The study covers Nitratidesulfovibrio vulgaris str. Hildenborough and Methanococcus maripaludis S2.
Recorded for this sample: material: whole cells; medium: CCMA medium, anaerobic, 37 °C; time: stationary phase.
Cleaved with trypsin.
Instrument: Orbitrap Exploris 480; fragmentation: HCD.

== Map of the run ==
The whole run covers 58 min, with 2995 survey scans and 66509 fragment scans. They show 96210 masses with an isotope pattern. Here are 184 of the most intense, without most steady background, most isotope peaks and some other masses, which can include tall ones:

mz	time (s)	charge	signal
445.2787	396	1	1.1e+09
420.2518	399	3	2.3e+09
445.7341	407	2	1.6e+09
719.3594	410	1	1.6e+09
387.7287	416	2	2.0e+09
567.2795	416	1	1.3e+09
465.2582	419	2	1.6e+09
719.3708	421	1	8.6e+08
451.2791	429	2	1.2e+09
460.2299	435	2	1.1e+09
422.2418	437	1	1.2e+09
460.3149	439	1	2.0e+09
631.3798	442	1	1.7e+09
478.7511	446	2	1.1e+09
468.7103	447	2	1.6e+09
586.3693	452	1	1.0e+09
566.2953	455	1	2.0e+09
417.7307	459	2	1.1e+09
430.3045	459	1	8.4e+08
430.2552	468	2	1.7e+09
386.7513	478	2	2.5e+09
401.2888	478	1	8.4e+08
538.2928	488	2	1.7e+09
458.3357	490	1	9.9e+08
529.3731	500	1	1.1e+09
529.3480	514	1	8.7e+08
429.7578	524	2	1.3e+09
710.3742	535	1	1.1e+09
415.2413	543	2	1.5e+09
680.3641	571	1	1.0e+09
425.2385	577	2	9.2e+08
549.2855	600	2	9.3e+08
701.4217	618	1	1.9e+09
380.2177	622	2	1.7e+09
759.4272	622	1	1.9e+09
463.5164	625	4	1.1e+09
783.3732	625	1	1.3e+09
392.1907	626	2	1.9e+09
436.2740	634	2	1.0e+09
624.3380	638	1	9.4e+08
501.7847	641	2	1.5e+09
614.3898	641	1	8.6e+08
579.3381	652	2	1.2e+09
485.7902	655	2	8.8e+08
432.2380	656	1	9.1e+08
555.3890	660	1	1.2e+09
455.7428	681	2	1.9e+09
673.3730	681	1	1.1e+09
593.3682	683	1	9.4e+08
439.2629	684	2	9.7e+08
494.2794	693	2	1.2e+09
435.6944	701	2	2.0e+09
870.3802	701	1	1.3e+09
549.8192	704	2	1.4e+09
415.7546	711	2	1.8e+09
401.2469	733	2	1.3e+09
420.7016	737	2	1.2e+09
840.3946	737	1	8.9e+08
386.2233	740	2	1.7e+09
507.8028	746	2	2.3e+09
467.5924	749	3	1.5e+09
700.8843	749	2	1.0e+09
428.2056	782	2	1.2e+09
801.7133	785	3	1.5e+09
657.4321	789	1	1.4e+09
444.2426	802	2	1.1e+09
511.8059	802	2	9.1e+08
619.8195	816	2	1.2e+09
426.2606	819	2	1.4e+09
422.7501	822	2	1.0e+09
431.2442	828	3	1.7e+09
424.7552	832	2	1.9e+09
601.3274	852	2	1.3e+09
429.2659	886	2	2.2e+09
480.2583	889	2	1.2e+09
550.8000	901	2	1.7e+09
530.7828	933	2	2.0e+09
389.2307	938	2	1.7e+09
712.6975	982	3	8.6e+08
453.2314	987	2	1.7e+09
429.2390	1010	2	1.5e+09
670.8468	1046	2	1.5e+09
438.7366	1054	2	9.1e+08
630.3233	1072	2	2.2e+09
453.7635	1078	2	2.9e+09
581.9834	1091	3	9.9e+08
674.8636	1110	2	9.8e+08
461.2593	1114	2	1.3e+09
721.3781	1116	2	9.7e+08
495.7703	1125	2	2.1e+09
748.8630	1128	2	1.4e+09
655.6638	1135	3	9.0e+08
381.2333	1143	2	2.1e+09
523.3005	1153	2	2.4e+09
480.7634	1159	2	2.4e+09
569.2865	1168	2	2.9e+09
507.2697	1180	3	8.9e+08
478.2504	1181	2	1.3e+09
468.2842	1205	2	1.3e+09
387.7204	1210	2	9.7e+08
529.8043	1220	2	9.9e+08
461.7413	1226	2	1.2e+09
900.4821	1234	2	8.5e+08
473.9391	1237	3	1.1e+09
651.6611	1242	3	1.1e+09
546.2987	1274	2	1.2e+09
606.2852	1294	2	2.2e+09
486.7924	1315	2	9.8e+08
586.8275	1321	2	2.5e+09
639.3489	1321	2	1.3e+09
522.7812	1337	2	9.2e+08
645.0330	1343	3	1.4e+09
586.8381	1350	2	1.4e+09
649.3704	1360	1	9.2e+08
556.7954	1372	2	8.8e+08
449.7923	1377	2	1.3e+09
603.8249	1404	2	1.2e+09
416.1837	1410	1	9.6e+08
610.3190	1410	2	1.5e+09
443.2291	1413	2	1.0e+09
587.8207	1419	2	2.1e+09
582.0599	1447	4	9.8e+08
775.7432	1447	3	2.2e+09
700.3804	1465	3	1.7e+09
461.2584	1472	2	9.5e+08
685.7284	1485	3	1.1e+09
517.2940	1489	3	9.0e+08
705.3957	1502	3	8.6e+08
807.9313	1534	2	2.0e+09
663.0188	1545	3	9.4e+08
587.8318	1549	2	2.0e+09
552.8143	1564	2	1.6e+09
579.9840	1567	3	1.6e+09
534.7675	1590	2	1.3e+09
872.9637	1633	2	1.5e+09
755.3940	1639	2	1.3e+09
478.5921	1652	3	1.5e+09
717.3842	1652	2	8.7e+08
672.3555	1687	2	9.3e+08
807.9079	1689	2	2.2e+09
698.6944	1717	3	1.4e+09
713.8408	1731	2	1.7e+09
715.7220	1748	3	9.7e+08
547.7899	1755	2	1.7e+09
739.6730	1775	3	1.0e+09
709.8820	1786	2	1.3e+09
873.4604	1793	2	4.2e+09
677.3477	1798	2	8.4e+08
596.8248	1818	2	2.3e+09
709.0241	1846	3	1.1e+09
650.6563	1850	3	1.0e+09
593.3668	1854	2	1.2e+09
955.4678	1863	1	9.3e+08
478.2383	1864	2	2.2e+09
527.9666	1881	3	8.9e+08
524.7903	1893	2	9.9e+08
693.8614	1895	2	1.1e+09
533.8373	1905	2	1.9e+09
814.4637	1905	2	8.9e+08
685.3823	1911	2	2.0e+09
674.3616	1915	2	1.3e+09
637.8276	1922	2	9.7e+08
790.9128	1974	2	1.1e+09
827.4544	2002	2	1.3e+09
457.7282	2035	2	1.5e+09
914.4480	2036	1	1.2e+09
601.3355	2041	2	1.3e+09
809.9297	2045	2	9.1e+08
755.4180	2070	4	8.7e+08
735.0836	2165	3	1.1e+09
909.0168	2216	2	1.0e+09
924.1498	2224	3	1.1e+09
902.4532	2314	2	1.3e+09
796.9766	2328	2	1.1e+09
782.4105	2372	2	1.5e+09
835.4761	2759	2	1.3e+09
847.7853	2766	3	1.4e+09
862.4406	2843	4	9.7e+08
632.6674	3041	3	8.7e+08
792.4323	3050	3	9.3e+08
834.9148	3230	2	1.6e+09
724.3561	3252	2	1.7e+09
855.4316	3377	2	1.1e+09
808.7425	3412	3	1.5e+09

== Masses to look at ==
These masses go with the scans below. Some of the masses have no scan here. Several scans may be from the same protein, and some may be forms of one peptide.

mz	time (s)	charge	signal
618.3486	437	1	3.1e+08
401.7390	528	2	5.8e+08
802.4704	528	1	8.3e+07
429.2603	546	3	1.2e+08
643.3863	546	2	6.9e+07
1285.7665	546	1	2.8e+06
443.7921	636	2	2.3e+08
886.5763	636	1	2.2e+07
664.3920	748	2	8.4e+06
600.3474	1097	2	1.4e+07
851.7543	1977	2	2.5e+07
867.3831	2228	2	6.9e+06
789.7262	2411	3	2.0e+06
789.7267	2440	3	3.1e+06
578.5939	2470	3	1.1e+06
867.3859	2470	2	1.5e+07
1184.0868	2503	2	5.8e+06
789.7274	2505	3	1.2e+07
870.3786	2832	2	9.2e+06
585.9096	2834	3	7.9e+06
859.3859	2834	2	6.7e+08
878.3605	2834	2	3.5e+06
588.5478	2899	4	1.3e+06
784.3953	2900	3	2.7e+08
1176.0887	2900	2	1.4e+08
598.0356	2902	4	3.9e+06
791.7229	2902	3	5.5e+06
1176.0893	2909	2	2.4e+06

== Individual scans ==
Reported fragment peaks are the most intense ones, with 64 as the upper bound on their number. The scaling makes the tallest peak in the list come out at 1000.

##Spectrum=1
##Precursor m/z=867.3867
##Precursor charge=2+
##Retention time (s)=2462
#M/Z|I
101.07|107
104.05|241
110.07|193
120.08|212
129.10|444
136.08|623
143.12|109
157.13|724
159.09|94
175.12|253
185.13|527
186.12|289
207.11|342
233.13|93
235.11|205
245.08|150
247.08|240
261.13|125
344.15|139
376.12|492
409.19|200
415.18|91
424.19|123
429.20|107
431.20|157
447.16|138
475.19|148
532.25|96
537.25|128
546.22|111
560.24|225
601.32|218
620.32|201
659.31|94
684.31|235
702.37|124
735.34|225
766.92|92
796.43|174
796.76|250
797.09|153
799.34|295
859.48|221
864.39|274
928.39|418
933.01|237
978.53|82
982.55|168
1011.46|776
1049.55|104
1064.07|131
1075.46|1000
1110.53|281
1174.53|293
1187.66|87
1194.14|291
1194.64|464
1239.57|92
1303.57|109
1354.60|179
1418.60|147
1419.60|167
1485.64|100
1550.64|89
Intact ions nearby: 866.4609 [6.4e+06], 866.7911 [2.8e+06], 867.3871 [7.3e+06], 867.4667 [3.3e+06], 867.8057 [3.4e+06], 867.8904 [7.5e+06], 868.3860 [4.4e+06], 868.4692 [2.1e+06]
Ions assigned: y1 = 175.12 | y3 = 409.19 | y4 = 537.25 | y5 = 684.31 | y6 = 799.34 | y7 = 928.39 | y8 = 1075.46 | y9 = 1174.53 | y10 = 1303.57 | y11 = 1418.60 | b2 = 185.13 | b4 = 431.20 | b5 = 560.24 | b6 = 659.31 | y5-CH4SO = 620.32 | y6-CH4SO = 735.34 | y7-CH4SO = 864.39 | y8-CH4SO = 1011.46 | y9-CH4SO = 1110.53 | y10-CH4SO = 1239.57 | y11-CH4SO = 1354.60 | y12-CH4SO = 1485.64 | a2 = 157.13 | a5 = 532.25 | int. DEV = 344.15 | int. MDE = 376.12 | int. MDEV = 475.19 | imm. Q = 101.07 | imm. M = 104.05 | imm. F = 120.08 | y11 iso1 = 1419.60
First choice: AIMDEVFEDFQSM(+15.99)R
Assignment confidence: confident, 99%

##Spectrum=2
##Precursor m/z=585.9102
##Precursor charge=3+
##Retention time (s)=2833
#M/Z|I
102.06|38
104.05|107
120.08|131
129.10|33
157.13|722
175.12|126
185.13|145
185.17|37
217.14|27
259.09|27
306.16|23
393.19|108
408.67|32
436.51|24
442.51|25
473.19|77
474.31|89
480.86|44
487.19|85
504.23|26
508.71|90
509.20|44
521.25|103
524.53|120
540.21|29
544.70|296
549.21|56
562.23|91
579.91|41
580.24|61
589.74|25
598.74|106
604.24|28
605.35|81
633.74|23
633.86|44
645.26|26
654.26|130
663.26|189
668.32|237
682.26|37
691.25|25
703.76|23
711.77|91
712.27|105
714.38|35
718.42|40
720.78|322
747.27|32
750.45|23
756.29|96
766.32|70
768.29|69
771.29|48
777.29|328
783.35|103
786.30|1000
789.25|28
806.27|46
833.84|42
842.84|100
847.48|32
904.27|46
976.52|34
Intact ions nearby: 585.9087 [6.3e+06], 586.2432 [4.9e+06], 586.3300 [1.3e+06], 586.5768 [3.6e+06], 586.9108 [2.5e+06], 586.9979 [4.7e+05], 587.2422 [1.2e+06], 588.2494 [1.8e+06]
Ions assigned: y1 = 175.12 | y2 = 306.16 | y3 = 393.19 | y4 = 521.25 | y5 = 668.32 | y6 = 783.35 | y8++ = 549.21 | y9++ = 598.74 | y10++ = 663.26 | y11++ = 720.78 | y11+++ = 480.86 | y12++ = 786.30 | y12+++ = 524.53 | y13++ = 842.84 | y13+++ = 562.23 | b2 = 185.13 | y4-NH3 = 504.23 | y6-NH3 = 766.32 | y8-H2O++ = 540.21 | y9-H2O++ = 589.74 | y10-H2O++ = 654.26 | y11-H2O++ = 711.77 | y11-NH3++ = 712.27 | y12-H2O++ = 777.29 | y13-H2O++ = 833.84 | a2 = 157.13 | prec-H2O+++ = 579.91 | prec-NH3+++ = 580.24 | imm. E = 102.06 | imm. M = 104.05 | imm. F = 120.08
First choice: AIMDEVFEDFQSMR, carrying a calcium ion in place of two protons (+37.947 Da) at an undetermined site
Assignment confidence: probable, 90%

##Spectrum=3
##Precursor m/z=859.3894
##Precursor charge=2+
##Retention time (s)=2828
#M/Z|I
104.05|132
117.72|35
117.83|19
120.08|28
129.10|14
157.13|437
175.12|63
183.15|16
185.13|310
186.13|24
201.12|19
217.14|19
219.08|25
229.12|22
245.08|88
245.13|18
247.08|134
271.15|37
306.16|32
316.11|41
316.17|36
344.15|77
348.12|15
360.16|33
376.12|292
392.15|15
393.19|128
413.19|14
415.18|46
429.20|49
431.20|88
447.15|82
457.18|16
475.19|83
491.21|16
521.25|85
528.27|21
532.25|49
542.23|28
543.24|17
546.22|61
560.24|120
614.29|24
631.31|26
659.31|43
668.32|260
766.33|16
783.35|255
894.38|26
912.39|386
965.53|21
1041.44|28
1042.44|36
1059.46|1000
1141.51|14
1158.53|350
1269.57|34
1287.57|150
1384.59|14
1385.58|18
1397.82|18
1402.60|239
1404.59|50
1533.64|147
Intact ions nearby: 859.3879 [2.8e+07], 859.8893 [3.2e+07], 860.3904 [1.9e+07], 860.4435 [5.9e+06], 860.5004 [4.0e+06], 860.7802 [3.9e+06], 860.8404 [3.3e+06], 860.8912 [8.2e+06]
Compared with scan 1, this peptide measures about 15.99 Da lighter. Recurring here: that scan's b2, b4, b5, b6 and y1. Shifted by that mass: that scan's y3 to 393.19, y4 to 521.25, y5 to 668.32, y6 to 783.35, y7 to 912.39.
Ions assigned: y1 = 175.12 | y2 = 306.16 | y3 = 393.19 | y4 = 521.25 | y5 = 668.32 | y6 = 783.35 | y7 = 912.39 | y8 = 1059.46 | y9 = 1158.53 | y10 = 1287.57 | y11 = 1402.60 | y12 = 1533.64 | b2 = 185.13 | b3 = 316.17 | b4 = 431.20 | b5 = 560.24 | b6 = 659.31 | y6-NH3 = 766.33 | y7-H2O = 894.38 | y8-H2O = 1041.44 | y8-NH3 = 1042.44 | y10-H2O = 1269.57 | y11-H2O = 1384.59 | y11-NH3 = 1385.58 | b4-H2O = 413.19 | b5-H2O = 542.23 | a2 = 157.13 | a5 = 532.25 | a6 = 631.31 | int. EV-CO = 201.12 | int. SM = 219.08 | int. EV = 229.12 | int. DE = 245.08 | int. MD = 247.08 | int. DEV = 344.15 | int. IMD = 360.16 | int. MDE = 376.12 | int. FED = 392.15 | int. MDEV = 475.19 | int. DEVF = 491.21 | imm. M = 104.05 | imm. F = 120.08 | b2 iso1 = 186.13
First choice: AIMDEVFEDFQSMR
Assignment confidence: confident, 99%

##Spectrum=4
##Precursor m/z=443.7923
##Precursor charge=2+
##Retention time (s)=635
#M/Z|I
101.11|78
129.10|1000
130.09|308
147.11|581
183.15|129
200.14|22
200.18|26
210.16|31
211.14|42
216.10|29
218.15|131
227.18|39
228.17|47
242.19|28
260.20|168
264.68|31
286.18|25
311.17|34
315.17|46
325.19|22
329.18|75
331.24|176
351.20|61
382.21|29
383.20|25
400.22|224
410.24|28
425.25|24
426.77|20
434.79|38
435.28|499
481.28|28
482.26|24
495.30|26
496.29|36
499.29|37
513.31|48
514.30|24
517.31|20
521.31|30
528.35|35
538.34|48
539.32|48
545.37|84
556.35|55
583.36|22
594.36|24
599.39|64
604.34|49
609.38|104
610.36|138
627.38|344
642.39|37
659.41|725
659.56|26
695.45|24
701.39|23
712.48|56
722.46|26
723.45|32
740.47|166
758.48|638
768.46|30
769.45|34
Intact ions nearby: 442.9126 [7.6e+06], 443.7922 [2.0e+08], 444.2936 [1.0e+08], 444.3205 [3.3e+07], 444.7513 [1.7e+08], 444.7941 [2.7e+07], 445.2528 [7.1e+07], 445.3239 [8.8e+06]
Ions assigned: y1 = 147.11 | y2 = 260.20 | y3 = 331.24 | y5 = 545.37 | y6 = 659.41 | y7 = 758.48 | b2 = 228.17 | b5 = 556.35 | b6 = 627.38 | b7 = 740.47 | y1-H2O = 129.10 | y1-NH3 = 130.09 | y2-H2O = 242.19 | y6-NH3 = 642.39 | b2-H2O = 210.16 | b2-NH3 = 211.14 | b3-NH3 = 325.19 | b4-H2O = 425.25 | b5-H2O = 538.34 | b5-NH3 = 539.32 | b6-H2O = 609.38 | b6-NH3 = 610.36 | b7-H2O = 722.46 | b7-NH3 = 723.45 | a1 = 101.11 | a2 = 200.18 | a5 = 528.35 | a6 = 599.39 | a7 = 712.48 | prec-H2O++ = 434.79 | prec-NH3++ = 435.28 | int. NT = 216.10 | int. TIA = 286.18 | int. NTI-H2O = 311.17 | int. VNT = 315.17 | int. NTI = 329.18 | int. NTIA = 400.22
First choice: KVNTIAIK
Assignment confidence: confident, 99%

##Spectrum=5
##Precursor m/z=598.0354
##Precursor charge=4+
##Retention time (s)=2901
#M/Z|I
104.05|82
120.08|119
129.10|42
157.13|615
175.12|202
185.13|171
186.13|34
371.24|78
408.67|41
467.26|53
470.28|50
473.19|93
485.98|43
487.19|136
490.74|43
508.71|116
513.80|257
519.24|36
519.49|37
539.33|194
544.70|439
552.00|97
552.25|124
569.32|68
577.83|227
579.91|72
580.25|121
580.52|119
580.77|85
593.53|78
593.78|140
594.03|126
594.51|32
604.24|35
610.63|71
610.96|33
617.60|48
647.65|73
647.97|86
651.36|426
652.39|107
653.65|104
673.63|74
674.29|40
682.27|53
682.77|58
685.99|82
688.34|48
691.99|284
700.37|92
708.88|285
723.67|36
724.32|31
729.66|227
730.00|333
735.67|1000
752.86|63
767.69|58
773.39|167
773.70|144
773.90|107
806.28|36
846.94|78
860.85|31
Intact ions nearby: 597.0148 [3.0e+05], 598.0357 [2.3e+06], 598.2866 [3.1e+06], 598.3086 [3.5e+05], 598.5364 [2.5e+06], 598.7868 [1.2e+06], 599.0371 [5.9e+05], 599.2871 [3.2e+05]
Ions assigned: none made
First choice: no reliable match

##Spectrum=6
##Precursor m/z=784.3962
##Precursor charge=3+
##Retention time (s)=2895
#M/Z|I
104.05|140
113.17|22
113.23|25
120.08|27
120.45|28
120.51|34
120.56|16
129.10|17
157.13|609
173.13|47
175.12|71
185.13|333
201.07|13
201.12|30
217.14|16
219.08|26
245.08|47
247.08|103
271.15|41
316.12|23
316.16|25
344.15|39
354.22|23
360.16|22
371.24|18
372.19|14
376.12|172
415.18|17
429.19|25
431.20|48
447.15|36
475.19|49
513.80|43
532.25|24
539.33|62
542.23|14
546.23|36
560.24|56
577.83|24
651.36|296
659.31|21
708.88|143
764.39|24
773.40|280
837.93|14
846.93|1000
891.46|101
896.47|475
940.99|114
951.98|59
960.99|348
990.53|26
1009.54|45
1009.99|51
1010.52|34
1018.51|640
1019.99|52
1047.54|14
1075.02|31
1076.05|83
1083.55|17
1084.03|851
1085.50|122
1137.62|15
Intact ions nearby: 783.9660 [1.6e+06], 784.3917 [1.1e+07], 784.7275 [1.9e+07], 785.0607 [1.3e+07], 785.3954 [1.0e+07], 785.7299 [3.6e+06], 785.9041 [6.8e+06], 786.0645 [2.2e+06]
Relative to scan 3, the neutral mass is about 633.40 Da heavier. Shared peaks include scan 3's b2, b4, b5, b6 and y1.
Ions assigned: y1 = 175.12 | y3 = 371.24 | y5 = 539.33 | y9++ = 513.80 | y10++ = 577.83 | y11++ = 651.36 | y12++ = 708.88 | y13++ = 773.40 | y14++ = 846.93 | y15++ = 896.47 | y16++ = 960.99 | y17++ = 1018.51 | y18++ = 1084.03 | b2 = 185.13 | b4 = 431.20 | b5 = 560.24 | b6 = 659.31 | y3-NH3 = 354.22 | y10-NH3 = 1137.62 | y13-H2O++ = 764.39 | y14-H2O++ = 837.93 | y16-H2O++ = 951.98 | y17-NH3++ = 1009.99 | y18-H2O++ = 1075.02 | b5-H2O = 542.23 | a2 = 157.13 | a5 = 532.25 | int. SM-H2O = 201.07 | int. SM = 219.08 | int. DE = 245.08 | int. MD = 247.08 | int. DEV = 344.15 | int. IMD = 360.16 | int. MDE = 376.12 | int. MDEV = 475.19 | imm. M = 104.05 | imm. F = 120.08
First choice: AIMDEVFEDFQSMRLPAPVR
Assignment confidence: confident, 99%

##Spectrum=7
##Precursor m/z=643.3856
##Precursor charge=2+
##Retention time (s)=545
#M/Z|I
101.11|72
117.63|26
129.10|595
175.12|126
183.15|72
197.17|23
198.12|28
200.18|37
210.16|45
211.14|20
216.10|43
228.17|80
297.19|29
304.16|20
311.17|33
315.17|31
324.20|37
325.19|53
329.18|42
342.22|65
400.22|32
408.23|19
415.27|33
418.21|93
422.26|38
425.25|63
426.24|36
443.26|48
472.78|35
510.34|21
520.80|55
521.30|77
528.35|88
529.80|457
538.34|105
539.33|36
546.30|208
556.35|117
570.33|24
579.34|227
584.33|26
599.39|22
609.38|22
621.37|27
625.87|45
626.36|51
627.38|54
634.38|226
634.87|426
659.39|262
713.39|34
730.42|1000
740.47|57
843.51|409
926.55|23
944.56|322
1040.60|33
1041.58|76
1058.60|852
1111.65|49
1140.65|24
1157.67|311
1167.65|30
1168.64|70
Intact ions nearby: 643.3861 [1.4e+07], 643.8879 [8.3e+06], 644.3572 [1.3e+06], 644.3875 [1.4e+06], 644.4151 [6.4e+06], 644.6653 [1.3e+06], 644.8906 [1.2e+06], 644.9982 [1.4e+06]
Relative to scan 4, this peptide measures about 399.19 Da heavier. Recurring here: that scan's b2, b5, b6 and b7. Shifted by that mass: scan 4's y1 to 546.30 (y4 here), y2 to 659.39 (y5 here), y3 to 730.42 (y6 here), y5 to 944.56 (y8 here), y6 to 1058.60 (y9 here).
Ions assigned: y1 = 175.12 | y2 = 304.16 | y3 = 418.21 | y4 = 546.30 | y5 = 659.39 | y6 = 730.42 | y7 = 843.51 | y7++ = 422.26 | y8 = 944.56 | y8++ = 472.78 | y9 = 1058.60 | y9++ = 529.80 | y10 = 1157.67 | y10++ = 579.34 | b2 = 228.17 | b3 = 342.22 | b4 = 443.26 | b5 = 556.35 | b6 = 627.38 | b7 = 740.47 | b10 = 1111.65 | y6-NH3 = 713.39 | y8-H2O = 926.55 | y9-H2O = 1040.60 | y9-NH3 = 1041.58 | y9-H2O++ = 520.80 | y10-H2O++ = 570.33 | b2-H2O = 210.16 | b2-NH3 = 211.14 | b3-H2O = 324.20 | b3-NH3 = 325.19 | b4-H2O = 425.25 | b4-NH3 = 426.24 | b5-H2O = 538.34 | b6-H2O = 609.38 | a1 = 101.11 | a2 = 200.18 | a4 = 415.27 | a5 = 528.35 | a6 = 599.39 | prec-H2O++ = 634.38 | prec-NH3++ = 634.87 | int. NT = 216.10 | int. NTI-H2O = 311.17 | int. VNT = 315.17 | int. NTI = 329.18 | int. NTIA = 400.22
First choice: KVNTIAIKNER
Assignment confidence: confident, 99%

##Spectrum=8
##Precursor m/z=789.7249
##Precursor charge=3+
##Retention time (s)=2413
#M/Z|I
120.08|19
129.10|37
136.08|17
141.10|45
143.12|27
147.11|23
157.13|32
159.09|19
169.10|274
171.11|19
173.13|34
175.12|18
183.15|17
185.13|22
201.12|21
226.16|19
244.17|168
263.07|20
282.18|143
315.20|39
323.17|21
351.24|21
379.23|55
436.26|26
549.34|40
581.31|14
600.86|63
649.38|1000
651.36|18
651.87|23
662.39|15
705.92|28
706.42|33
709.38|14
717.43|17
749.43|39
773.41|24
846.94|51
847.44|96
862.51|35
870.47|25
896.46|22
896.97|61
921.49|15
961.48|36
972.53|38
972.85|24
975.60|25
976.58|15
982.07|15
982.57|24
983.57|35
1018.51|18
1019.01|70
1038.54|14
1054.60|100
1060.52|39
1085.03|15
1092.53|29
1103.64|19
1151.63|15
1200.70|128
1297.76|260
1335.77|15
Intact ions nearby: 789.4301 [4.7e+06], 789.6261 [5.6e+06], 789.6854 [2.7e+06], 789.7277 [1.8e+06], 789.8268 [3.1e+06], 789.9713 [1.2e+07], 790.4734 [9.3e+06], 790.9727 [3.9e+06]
Relative to scan 6, the neutral mass is about 15.99 Da heavier. Recurring here: that scan's b2, y1, y11++, y13++, y14++, y15++ and y17++.
Ions assigned: y1 = 175.12 | y11++ = 651.36 | y13++ = 773.41 | y14++ = 846.94 | y15++ = 896.46 | y17++ = 1018.51 | b2 = 185.13 | a2 = 157.13 | imm. F = 120.08 | y11++ iso1 = 651.87 | y14++ iso1 = 847.44
First choice: AIM(+15.99)DEVFEDFQSMRLPAPVR
Assignment confidence: probable, 90%

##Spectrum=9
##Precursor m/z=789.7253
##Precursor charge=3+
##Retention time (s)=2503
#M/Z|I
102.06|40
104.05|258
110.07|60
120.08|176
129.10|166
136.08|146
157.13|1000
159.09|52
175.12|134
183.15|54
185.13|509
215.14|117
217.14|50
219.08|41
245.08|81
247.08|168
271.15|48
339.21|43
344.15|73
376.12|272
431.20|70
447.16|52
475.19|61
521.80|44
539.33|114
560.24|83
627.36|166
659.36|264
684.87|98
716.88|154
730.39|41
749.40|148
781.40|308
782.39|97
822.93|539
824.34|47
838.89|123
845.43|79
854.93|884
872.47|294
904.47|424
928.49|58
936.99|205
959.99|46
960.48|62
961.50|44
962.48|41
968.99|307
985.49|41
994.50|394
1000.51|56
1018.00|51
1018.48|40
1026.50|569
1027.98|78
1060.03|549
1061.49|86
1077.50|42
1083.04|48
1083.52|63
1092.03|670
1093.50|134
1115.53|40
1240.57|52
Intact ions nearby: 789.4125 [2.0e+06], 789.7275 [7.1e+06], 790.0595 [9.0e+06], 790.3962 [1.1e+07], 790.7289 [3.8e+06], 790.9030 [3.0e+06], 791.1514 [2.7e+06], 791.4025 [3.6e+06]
Compared with scan 6, this peptide measures about 15.99 Da heavier. Shared peaks include scan 6's b2, b4, b5, y1 and y5. Moved by the same mass, divided by the ion's charge: scan 6's y9++ to 521.80, y11++ to 659.36, y12++ to 716.88, y13++ to 781.40, y14++ to 854.93.
Ions assigned: y1 = 175.12 | y5 = 539.33 | y9++ = 521.80 | y11++ = 659.36 | y12++ = 716.88 | y13++ = 781.40 | y14++ = 854.93 | y15++ = 904.47 | y16++ = 968.99 | y17++ = 1026.50 | y18++ = 1092.03 | b2 = 185.13 | b4 = 431.20 | b5 = 560.24 | y11-CH4SO++ = 627.36 | y12-CH4SO++ = 684.87 | y13-CH4SO++ = 749.40 | y14-CH4SO++ = 822.93 | y15-CH4SO++ = 872.47 | y16-CH4SO++ = 936.99 | y16-H2O++ = 959.99 | y16-NH3++ = 960.48 | y17-CH4SO++ = 994.50 | y17-NH3++ = 1018.00 | y18-CH4SO++ = 1060.03 | y18-NH3++ = 1083.52 | a2 = 157.13 | int. MD-CO = 219.08 | int. DE = 245.08 | int. MD = 247.08 | int. DEV = 344.15 | int. MDE = 376.12 | int. MDEV = 475.19 | imm. E = 102.06 | imm. M = 104.05 | imm. F = 120.08
First choice: AIMDEVFEDFQSM(+15.99)RLPAPVR
Assignment confidence: confident, 99%

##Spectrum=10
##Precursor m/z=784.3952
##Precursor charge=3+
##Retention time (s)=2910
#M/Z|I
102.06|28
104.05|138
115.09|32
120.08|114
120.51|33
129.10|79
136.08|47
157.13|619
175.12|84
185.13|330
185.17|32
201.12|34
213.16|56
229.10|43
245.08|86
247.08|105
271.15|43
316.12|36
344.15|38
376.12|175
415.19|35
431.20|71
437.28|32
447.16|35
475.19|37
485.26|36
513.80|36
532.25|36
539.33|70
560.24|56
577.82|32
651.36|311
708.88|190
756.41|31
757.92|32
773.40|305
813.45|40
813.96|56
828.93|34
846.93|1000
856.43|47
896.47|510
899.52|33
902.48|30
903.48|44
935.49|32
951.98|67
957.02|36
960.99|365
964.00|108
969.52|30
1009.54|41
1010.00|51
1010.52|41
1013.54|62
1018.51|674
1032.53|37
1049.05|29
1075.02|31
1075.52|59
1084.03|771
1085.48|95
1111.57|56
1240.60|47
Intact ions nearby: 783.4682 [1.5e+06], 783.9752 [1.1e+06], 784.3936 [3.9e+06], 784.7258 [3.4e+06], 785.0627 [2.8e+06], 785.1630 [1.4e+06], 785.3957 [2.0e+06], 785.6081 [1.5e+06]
Same precursor as scan 6 and at about the same time. Recurring here: scan 6's y11++, y12++, y13++, y14++, y15++, y16++, y17++ and y18++.
Ions assigned: y1 = 175.12 | y5 = 539.33 | y9++ = 513.80 | y11++ = 651.36 | y12++ = 708.88 | y13++ = 773.40 | y14++ = 846.93 | y15++ = 896.47 | y16++ = 960.99 | y17++ = 1018.51 | y18++ = 1084.03 | b2 = 185.13 | b4 = 431.20 | b5 = 560.24 | y16-H2O++ = 951.98 | y18-H2O++ = 1075.02 | a2 = 157.13 | a5 = 532.25 | int. DE = 245.08 | int. MD = 247.08 | int. DEV = 344.15 | int. MDE = 376.12 | int. MDEV = 475.19 | imm. E = 102.06 | imm. M = 104.05 | imm. F = 120.08 | y18-H2O++ iso1 = 1075.52
First choice: AIMDEVFEDFQSMRLPAPVR
Assignment confidence: confident, 99%

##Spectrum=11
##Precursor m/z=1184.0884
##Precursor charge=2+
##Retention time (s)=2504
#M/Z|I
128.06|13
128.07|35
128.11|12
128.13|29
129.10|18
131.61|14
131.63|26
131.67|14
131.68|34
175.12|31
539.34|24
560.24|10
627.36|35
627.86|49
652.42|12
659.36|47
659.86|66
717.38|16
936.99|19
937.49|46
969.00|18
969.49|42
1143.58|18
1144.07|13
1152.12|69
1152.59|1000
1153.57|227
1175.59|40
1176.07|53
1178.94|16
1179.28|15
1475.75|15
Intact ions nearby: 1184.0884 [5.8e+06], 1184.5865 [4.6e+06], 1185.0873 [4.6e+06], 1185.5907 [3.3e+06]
Same neutral mass as scan 9, in a different charge state and at about the same time. The peaks in common include that scan's b5, y1, y5, y11++ and y16++.
Ions assigned: y1 = 175.12 | y5 = 539.34 | y6 = 652.42 | y11++ = 659.36 | y16++ = 969.00 | b5 = 560.24 | y11-CH4SO++ = 627.36 | y16-CH4SO++ = 936.99 | prec-NH3++ = 1175.59 | y11-CH4SO++ iso1 = 627.86 | y11++ iso1 = 659.86
First choice: AIMDEVFEDFQSM(+15.99)RLPAPVR
Assignment confidence: probable, 90%

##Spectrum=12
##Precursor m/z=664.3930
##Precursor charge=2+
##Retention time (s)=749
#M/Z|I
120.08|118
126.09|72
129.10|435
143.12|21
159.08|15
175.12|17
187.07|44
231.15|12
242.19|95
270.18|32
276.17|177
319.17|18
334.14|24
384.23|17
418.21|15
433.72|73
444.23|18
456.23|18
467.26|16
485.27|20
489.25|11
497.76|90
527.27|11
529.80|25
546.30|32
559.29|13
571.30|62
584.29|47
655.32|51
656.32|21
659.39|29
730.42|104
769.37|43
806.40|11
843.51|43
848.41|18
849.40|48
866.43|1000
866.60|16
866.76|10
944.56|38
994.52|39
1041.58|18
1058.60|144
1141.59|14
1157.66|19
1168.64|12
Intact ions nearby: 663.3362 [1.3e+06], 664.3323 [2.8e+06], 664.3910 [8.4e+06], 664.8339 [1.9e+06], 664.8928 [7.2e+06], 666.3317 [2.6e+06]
Compared with scan 7, this peptide measures about 42.01 Da heavier. The peaks in common include that scan's y4, y5, y6, y7, y8, y9, y9++ and y10. Moved by the same mass: that scan's b2 to 270.18, b3 to 384.23, b4 to 485.27.
Ions assigned: y1 = 175.12 | y3 = 418.21 | y4 = 546.30 | y5 = 659.39 | y6 = 730.42 | y7 = 843.51 | y8 = 944.56 | y9 = 1058.60 | y9++ = 529.80 | y10 = 1157.66 | b2 = 270.18 | b3 = 384.23 | b4 = 485.27 | y9-NH3 = 1041.58 | b4-H2O = 467.26 | a1 = 143.12 | a2 = 242.19 | imm. K(ac)-NH3 = 126.09
First choice: K(+42.01)VNTIAIKNER
Assignment confidence: confident, 98%

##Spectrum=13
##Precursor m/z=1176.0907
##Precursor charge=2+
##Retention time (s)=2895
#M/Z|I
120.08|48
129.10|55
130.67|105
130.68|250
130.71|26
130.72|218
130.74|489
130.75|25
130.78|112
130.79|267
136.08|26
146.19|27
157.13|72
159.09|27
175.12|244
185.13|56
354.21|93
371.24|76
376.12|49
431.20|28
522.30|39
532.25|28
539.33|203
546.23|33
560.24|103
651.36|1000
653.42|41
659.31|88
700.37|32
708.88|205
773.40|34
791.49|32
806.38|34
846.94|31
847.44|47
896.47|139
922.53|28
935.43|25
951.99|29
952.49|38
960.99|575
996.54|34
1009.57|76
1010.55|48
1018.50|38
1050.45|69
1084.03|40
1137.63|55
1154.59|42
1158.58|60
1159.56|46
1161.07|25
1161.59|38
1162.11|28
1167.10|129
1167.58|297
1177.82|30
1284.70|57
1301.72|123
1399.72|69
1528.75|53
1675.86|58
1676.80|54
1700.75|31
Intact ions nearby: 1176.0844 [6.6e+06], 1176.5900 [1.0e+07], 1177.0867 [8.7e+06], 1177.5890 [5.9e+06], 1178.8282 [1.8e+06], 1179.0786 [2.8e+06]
The same neutral mass as scan 6, at another charge and at about the same time. Recurring here: that scan's y11++, y12++, y13++, y14++, y15++, y16++, y17++ and y18++.
Ions assigned: y1 = 175.12 | y3 = 371.24 | y5 = 539.33 | y11 = 1301.72 | y11++ = 651.36 | y12++ = 708.88 | y13++ = 773.40 | y14++ = 846.94 | y15++ = 896.47 | y16++ = 960.99 | y17++ = 1018.50 | y18++ = 1084.03 | b2 = 185.13 | b4 = 431.20 | b5 = 560.24 | b6 = 659.31 | b7 = 806.38 | b8 = 935.43 | b9 = 1050.45 | y3-NH3 = 354.21 | y5-NH3 = 522.30 | y7-NH3 = 791.49 | y8-NH3 = 922.53 | y9-NH3 = 1009.57 | y10-NH3 = 1137.63 | y11-NH3 = 1284.70 | y12-NH3 = 1399.72 | y12-NH3++ = 700.37 | y13-NH3 = 1528.75 | y16-H2O++ = 951.99 | a2 = 157.13 | a5 = 532.25 | prec-H2O++ = 1167.10 | prec-NH3++ = 1167.58 | int. MDE = 376.12 | imm. F = 120.08 | y14++ iso1 = 847.44 | y16-H2O++ iso1 = 952.49
First choice: AIMDEVFEDFQSMRLPAPVR
Assignment confidence: confident, 99%

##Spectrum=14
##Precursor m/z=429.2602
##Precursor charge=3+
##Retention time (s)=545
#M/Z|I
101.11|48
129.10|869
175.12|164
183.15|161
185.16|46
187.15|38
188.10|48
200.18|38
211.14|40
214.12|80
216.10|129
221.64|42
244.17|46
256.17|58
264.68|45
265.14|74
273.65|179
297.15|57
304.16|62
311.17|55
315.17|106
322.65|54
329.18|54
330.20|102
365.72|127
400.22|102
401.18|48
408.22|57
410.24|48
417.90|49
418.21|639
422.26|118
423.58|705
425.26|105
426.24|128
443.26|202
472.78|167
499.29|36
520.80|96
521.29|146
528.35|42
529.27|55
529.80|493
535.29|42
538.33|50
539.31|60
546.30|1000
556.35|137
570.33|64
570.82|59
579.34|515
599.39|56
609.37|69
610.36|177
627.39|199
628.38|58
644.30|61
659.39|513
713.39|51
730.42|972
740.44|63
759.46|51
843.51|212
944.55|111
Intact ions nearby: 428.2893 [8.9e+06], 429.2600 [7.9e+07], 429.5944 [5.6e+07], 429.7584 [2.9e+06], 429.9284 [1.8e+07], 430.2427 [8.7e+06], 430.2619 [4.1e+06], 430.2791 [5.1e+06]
Same neutral mass as scan 7, in a different charge state and at about the same time. The peaks in common include scan 7's y5, y6, y7, y7++, y8, y8++, y9++ and y10++.
Ions assigned: y1 = 175.12 | y2 = 304.16 | y3 = 418.21 | y4 = 546.30 | y4++ = 273.65 | y5 = 659.39 | y5++ = 330.20 | y6 = 730.42 | y6++ = 365.72 | y7 = 843.51 | y7++ = 422.26 | y8 = 944.55 | y8++ = 472.78 | y9++ = 529.80 | y10++ = 579.34 | b4 = 443.26 | b5 = 556.35 | b6 = 627.39 | y3-NH3 = 401.18 | y4-NH3 = 529.27 | y4-NH3++ = 265.14 | y6-NH3 = 713.39 | y9-H2O++ = 520.80 | y9-NH3++ = 521.29 | y10-H2O++ = 570.33 | y10-NH3++ = 570.82 | b2-NH3 = 211.14 | b4-H2O = 425.26 | b4-NH3 = 426.24 | b5-H2O = 538.33 | b6-NH3 = 610.36 | a1 = 101.11 | a2 = 200.18 | a5 = 528.35 | a6 = 599.39 | prec-NH3+++ = 423.58 | int. NT-CO = 188.10 | int. VN = 214.12 | int. NT = 216.10 | int. VNT-H2O = 297.15 | int. NTI-H2O = 311.17 | int. VNT = 315.17 | int. NTI = 329.18 | int. NTIA = 400.22
First choice: KVNTIAIKNER
Assignment confidence: confident, 99%

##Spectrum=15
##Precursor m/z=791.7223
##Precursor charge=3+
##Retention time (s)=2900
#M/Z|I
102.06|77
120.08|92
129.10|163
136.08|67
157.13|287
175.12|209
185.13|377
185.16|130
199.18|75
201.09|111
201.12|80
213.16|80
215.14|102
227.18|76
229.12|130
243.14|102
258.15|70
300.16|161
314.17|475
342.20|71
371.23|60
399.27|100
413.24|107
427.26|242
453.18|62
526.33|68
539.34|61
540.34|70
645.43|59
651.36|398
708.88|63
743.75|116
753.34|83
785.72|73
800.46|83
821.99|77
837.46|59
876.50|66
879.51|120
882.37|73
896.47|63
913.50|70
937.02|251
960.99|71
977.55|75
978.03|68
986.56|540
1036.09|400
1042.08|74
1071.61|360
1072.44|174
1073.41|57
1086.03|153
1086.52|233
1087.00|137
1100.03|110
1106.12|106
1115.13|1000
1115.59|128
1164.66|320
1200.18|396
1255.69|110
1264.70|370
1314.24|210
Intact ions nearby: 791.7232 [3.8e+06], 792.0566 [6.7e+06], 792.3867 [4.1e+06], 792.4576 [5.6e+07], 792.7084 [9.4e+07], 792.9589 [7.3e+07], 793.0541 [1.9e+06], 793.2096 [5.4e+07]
Ions assigned: y1 = 175.12 | y11++ = 651.36 | y12++ = 708.88 | y15++ = 896.47 | y16++ = 960.99 | b2 = 185.13 | b4 = 453.18 | b9 = 1072.44 | b19++ = 1100.03 | a2 = 157.13 | prec-H2O+++ = 785.72 | imm. E = 102.06 | imm. F = 120.08
First choice: AIMDEVFEDFQSMRLPAPVR and a sodium ion in place of a proton (+21.982 Da), position not fixed by the fragments
Assignment confidence: possible, 40%

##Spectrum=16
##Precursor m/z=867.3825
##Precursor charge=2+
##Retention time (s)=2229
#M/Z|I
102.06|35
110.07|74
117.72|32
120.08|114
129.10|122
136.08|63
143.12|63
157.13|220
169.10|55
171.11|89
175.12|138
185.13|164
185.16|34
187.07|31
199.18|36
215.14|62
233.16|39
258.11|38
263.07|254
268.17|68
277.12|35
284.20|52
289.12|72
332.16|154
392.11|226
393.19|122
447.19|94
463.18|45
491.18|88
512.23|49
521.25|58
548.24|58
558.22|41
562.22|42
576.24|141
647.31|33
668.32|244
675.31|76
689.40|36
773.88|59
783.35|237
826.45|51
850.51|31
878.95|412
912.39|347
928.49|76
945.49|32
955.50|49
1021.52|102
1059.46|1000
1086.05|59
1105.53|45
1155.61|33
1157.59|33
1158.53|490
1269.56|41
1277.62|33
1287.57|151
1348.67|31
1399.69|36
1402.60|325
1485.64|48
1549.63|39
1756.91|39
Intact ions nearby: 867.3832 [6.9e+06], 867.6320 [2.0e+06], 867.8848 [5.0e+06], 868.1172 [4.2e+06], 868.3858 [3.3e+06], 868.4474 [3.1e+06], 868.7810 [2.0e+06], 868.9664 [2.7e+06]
Relative to scan 3, this peptide measures about 15.99 Da heavier. Shared peaks include scan 3's y4, y5, y6, y7, y8, y9, y10 and y11. Moved by the same mass: that scan's b4 to 447.19, b5 to 576.24, b6 to 675.31, y12 to 1549.63.
Ions assigned: y1 = 175.12 | y3 = 393.19 | y4 = 521.25 | y5 = 668.32 | y6 = 783.35 | y7 = 912.39 | y8 = 1059.46 | y9 = 1158.53 | y10 = 1287.57 | y11 = 1402.60 | y12 = 1549.63 | b2 = 185.13 | b3 = 332.16 | b4 = 447.19 | b5 = 576.24 | b6 = 675.31 | y10-H2O = 1269.56 | y12-CH4SO = 1485.64 | b3-CH4SO = 268.17 | b5-CH4SO = 512.23 | b5-H2O = 558.22 | a2 = 157.13 | a5 = 548.24 | a6 = 647.31 | int. M(+15.99)D = 263.07 | int. FE = 277.12 | int. M(+15.99)DE = 392.11 | int. M(+15.99)DEV = 491.18 | imm. E = 102.06 | imm. F = 120.08
First choice: AIM(+15.99)DEVFEDFQSMR
Assignment confidence: confident, 99%
Likely co-fragmented peptide: VALFEGEVPLFDETVEHGKESLR (3+), giving b2 = 171.11 | b3 = 284.20 | y6 = 689.40 | y7 = 826.45 | y8 = 955.50 | y10 = 1155.61 | y12 = 1399.69

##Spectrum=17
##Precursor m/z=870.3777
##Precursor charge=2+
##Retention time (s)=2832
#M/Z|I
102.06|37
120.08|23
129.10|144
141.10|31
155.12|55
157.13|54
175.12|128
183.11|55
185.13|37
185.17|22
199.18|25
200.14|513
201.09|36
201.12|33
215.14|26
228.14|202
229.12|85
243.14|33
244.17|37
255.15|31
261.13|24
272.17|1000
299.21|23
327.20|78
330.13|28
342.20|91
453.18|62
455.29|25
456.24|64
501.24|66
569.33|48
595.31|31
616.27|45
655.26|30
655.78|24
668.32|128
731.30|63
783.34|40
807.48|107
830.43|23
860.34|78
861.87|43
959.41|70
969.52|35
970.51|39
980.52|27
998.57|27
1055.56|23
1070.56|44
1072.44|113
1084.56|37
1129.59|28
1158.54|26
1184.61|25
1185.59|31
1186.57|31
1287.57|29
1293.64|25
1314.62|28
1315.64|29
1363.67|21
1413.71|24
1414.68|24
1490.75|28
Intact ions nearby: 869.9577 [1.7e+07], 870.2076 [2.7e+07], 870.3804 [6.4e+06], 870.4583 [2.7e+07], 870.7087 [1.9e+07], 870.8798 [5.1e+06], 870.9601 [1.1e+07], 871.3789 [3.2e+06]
Ions assigned: y1 = 175.12 | y5 = 668.32 | y6 = 783.34 | y9 = 1158.54 | y10 = 1287.57 | b2 = 185.13 | b4 = 453.18 | b9 = 1072.44 | a2 = 157.13 | prec-NH3++ = 861.87 | imm. E = 102.06 | imm. F = 120.08
First choice: AIMDEVFEDFQSMR with a sodium ion in place of a proton (+21.982 Da) (unlocalised)
Assignment confidence: possible, 40%

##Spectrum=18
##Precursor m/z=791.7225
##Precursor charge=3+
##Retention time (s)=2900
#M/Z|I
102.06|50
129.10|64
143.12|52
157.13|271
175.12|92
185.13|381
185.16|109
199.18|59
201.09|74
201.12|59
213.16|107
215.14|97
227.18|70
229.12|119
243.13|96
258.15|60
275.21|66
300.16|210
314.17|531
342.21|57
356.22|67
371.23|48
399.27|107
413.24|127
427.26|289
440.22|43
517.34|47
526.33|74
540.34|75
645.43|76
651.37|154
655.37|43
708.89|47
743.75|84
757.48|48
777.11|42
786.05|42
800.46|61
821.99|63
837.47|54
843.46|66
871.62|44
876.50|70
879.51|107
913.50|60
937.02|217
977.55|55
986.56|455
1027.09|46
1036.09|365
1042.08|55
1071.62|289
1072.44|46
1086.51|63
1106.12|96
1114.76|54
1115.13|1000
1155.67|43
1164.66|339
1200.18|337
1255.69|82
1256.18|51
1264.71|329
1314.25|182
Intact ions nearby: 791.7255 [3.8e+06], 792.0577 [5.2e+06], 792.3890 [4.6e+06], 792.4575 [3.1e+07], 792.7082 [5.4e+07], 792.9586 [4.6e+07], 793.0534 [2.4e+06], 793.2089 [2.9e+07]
Ions assigned: y1 = 175.12 | y11++ = 651.37 | y12++ = 708.89 | b2 = 185.13 | b9 = 1072.44 | y18-NH3++ = 1086.51 | a2 = 157.13 | prec-NH3+++ = 786.05 | imm. E = 102.06
First choice: AIMDEVFEDFQSMRLPAPVR plus a sodium ion in place of a proton (+21.982 Da), site not determined
Assignment confidence: possible, 40%

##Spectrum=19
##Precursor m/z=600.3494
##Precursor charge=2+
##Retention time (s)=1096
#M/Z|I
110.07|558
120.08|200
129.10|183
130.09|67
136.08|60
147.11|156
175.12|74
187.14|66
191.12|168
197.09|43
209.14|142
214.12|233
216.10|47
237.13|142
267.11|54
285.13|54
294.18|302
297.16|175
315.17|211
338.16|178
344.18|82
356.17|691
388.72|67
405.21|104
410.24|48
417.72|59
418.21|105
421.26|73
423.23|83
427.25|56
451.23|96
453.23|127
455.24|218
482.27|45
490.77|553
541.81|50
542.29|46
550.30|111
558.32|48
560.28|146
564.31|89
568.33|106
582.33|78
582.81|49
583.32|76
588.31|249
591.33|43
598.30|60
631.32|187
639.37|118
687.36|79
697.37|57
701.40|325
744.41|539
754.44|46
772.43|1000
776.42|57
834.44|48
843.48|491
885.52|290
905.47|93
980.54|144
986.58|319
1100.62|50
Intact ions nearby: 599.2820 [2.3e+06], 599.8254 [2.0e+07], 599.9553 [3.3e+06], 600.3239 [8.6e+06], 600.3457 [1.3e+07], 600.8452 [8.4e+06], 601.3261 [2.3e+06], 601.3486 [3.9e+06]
Ions assigned: y1 = 175.12 | y3 = 418.21 | y4 = 588.31 | y5 = 701.40 | y6 = 772.43 | y7 = 885.52 | y8 = 986.58 | y9 = 1100.62 | b2 = 214.12 | b3 = 315.17 | y9-H2O++ = 541.81 | y9-NH3++ = 542.29 | b2-NH3 = 197.09 | b3-H2O = 297.16 | b4-H2O = 410.24 | b5-NH3 = 482.27
First choice: VNTIAIK(+42.01)NER
Assignment confidence: probable, 90%
Likely co-fragmented peptide: AFHVLAHEFK (2+), giving y1 = 147.11 | y2 = 294.18 | b3 = 356.17 | y3 = 423.23 | b4 = 455.24 | y4 = 560.28 | b5 = 568.33 | y5 = 631.32 | b6 = 639.37 | y6 = 744.41 | b7 = 776.42 | y7 = 843.48 | b8 = 905.47 | y8 = 980.54

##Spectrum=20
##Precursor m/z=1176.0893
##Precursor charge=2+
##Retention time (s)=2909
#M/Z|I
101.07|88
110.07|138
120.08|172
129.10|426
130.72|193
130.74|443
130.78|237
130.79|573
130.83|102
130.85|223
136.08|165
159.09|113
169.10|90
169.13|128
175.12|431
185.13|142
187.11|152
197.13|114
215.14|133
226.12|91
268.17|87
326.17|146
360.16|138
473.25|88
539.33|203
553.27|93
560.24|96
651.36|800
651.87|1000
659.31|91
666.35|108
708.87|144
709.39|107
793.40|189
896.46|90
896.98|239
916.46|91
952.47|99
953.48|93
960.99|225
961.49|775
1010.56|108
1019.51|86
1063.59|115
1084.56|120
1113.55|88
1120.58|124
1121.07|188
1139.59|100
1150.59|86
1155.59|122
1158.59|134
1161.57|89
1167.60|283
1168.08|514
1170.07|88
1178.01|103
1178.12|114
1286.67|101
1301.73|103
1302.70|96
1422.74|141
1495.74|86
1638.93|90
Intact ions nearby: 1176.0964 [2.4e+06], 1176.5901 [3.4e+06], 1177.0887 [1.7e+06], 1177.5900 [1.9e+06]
Same neutral mass as scan 10, at another charge and at about the same time. The peaks in common include that scan's b2, b5, y1, y5, y11++, y12++, y15++ and y16++.
Ions assigned: y1 = 175.12 | y5 = 539.33 | y11 = 1301.73 | y11++ = 651.36 | y12++ = 708.87 | y15++ = 896.46 | y16++ = 960.99 | b2 = 185.13 | b5 = 560.24 | b6 = 659.31 | y16-NH3++ = 952.47 | int. APV = 268.17 | int. IMD = 360.16 | imm. Q = 101.07 | imm. F = 120.08 | y11++ iso1 = 651.87
First choice: AIMDEVFEDFQSMRLPAPVR
Assignment confidence: probable, 90%

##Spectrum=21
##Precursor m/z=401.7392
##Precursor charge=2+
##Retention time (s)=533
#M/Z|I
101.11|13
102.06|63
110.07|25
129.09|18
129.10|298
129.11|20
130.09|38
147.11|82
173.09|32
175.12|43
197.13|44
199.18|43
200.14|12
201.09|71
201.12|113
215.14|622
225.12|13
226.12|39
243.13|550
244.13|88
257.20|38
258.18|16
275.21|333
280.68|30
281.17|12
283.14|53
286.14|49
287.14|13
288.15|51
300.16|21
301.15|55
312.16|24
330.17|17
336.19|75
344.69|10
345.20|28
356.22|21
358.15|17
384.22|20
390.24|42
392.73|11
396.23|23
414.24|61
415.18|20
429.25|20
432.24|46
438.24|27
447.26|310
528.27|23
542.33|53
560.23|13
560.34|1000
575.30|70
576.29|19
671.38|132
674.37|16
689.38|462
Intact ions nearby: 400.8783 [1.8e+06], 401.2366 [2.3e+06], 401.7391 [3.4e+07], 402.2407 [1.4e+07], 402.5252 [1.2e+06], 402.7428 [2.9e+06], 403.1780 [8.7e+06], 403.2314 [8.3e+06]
Ions assigned: y1 = 147.11 | y2 = 275.21 | y3 = 390.24 | y4 = 447.26 | y5 = 560.34 | y5++ = 280.68 | y6 = 689.38 | y6++ = 345.20 | b2 = 243.13 | b3 = 356.22 | b5 = 528.27 | y1-H2O = 129.10 | y1-NH3 = 130.09 | y2-H2O = 257.20 | y2-NH3 = 258.18 | y4-H2O = 429.25 | y5-H2O = 542.33 | y6-H2O = 671.38 | y6-H2O++ = 336.19 | b2-H2O = 225.12 | a2 = 215.14 | prec-H2O++ = 392.73 | int. IGD = 286.14 | int. EIG = 300.16 | int. GDK = 301.15 | int. IGDK = 414.24 | int. EIGD = 415.18 | imm. K = 101.11 | imm. E = 102.06
First choice: LEIGDKK
Assignment confidence: confident, 98%

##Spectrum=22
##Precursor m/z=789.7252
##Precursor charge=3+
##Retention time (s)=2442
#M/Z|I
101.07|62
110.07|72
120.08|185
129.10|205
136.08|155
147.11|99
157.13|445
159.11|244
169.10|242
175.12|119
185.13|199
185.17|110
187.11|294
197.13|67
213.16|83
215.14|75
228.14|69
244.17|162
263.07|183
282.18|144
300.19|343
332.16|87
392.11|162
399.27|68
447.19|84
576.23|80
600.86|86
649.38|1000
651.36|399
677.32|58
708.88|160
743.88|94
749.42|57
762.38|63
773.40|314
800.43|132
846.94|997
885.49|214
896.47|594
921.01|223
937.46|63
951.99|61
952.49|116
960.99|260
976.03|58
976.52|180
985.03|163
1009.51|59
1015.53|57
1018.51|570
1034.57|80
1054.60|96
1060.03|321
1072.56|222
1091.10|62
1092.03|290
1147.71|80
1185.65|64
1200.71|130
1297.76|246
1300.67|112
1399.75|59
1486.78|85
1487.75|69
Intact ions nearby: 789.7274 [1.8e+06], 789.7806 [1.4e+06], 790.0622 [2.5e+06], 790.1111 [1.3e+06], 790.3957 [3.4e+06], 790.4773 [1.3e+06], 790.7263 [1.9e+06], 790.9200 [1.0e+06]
Same precursor as scan 9. A modification may sit on another residue here, which would move the fragments between the two sites. Recurring here: scan 9's b2, y1 and y18++.
Ions assigned: y1 = 175.12 | y11++ = 651.36 | y12++ = 708.88 | y13++ = 773.40 | y14++ = 846.94 | y15++ = 896.47 | y16++ = 960.99 | y17++ = 1018.51 | y18++ = 1092.03 | b2 = 185.13 | b3 = 332.16 | b4 = 447.19 | b5 = 576.23 | y16-H2O++ = 951.99 | y17-H2O++ = 1009.51 | y18-CH4SO++ = 1060.03 | a2 = 157.13 | int. PA = 169.10 | int. PV = 197.13 | int. M(+15.99)D = 263.07 | int. LPA = 282.18 | imm. Q = 101.07 | imm. F = 120.08 | y16-H2O++ iso1 = 952.49
First choice: AIM(+15.99)DEVFEDFQSMRLPAPVR
Assignment confidence: probable, 90%
Likely co-fragmented peptide: SVLVQAGILSVDLPKEVEDEVK (3+), giving y1 = 147.11 | b2 = 187.11 | b3 = 300.19 | b4 = 399.27 | y9 = 1072.56 | y10 = 1185.65 | y11 = 1300.67 | y12 = 1399.75 | y13 = 1486.78

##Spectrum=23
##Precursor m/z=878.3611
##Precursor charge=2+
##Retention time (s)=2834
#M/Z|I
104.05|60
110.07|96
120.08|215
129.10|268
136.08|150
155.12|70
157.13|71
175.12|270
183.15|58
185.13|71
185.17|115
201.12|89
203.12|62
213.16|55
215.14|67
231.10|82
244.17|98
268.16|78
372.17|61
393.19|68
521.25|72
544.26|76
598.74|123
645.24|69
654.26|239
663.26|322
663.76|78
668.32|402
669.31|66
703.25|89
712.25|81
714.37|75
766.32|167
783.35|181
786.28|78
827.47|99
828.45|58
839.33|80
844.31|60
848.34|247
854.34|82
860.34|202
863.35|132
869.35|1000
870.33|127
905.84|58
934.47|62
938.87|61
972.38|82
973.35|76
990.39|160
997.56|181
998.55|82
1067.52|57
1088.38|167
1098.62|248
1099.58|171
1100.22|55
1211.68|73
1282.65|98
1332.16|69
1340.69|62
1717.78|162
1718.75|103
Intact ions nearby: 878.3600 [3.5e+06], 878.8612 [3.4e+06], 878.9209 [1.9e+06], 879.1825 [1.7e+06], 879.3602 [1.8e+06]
Same neutral mass as scan 2, at another charge and at about the same time. A modification may sit on another residue here, which would move the fragments between the two sites. Recurring here: that scan's b2, y1, y3, y4, y5, y6, y10++ and y12++.
Ions assigned: y1 = 175.12 | y3 = 393.19 | y4 = 521.25 | y5 = 668.32 | y6 = 783.35 | y10++ = 663.26 | y12++ = 786.28 | b2 = 185.13 | b7 = 844.31 | b8 = 973.35 | b9 = 1088.38 | y6-NH3 = 766.32 | y10-H2O++ = 654.26 | y11-NH3++ = 712.25 | a2 = 157.13 | prec-H2O++ = 869.35 | imm. M = 104.05 | imm. F = 120.08
First choice: AIMDEVFEDFQSMR plus a calcium ion in place of two protons (+37.947 Da), site not determined
Assignment confidence: probable, 90%

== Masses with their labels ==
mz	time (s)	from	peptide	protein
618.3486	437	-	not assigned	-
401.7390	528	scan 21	LEIGDKK	dsvB
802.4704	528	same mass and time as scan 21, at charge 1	LEIGDKK	dsvB
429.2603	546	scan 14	KVNTIAIKNER	dsvB
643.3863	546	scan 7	KVNTIAIKNER	dsvB
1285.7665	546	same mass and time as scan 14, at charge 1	KVNTIAIKNER	dsvB
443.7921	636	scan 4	KVNTIAIK	dsvB
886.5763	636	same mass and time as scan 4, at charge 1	KVNTIAIK	dsvB
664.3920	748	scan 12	K(+42.01)VNTIAIKNER	dsvB
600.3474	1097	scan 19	VNTIAIK(+42.01)NER	dsvB
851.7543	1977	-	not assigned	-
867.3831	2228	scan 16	AIM(+15.99)DEVFEDFQSMR	dsvB
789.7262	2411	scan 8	AIM(+15.99)DEVFEDFQSMRLPAPVR	dsvB
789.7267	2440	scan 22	AIM(+15.99)DEVFEDFQSMRLPAPVR	dsvB
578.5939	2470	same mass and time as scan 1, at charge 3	AIMDEVFEDFQSM(+15.99)R	dsvB
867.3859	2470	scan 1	AIMDEVFEDFQSM(+15.99)R	dsvB
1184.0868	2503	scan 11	AIMDEVFEDFQSM(+15.99)RLPAPVR	dsvB
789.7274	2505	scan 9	AIMDEVFEDFQSM(+15.99)RLPAPVR	dsvB
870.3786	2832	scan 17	AIMDEVFEDFQSMR and a sodium ion in place of a proton (+21.982 Da), position not fixed by the fragments (only a guess)	dsvB, if the peptide is right
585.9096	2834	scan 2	AIMDEVFEDFQSMR and a calcium ion in place of two protons (+37.947 Da), position not fixed by the fragments	dsvB
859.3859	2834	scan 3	AIMDEVFEDFQSMR	dsvB
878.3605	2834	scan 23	AIMDEVFEDFQSMR with a calcium ion in place of two protons (+37.947 Da); the site is not settled	dsvB
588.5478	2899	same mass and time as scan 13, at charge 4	AIMDEVFEDFQSMRLPAPVR	dsvB
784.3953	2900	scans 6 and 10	AIMDEVFEDFQSMRLPAPVR	dsvB
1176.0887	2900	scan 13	AIMDEVFEDFQSMRLPAPVR	dsvB
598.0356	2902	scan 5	not assigned	-
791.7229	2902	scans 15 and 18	AIMDEVFEDFQSMRLPAPVR with a sodium ion in place of a proton (+21.982 Da); the site is not settled (only a guess)	dsvB, if the peptide is right
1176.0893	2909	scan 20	AIMDEVFEDFQSMRLPAPVR	dsvB

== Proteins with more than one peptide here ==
- Scans 1, 2, 3, 4, 6, 7, 8, 9, 10, 11, 12, 13, 14, 16, 19, 20, 21, 22 and 23: 6 peptides of Sulfite reductase, dissimilatory-type subunit beta (dsvB, P45575, Nitratidesulfovibrio vulgaris). These scans cover residues 164-183 and 241-257 of its 381 residues. Scans 15, 17 and 18 may belong here too.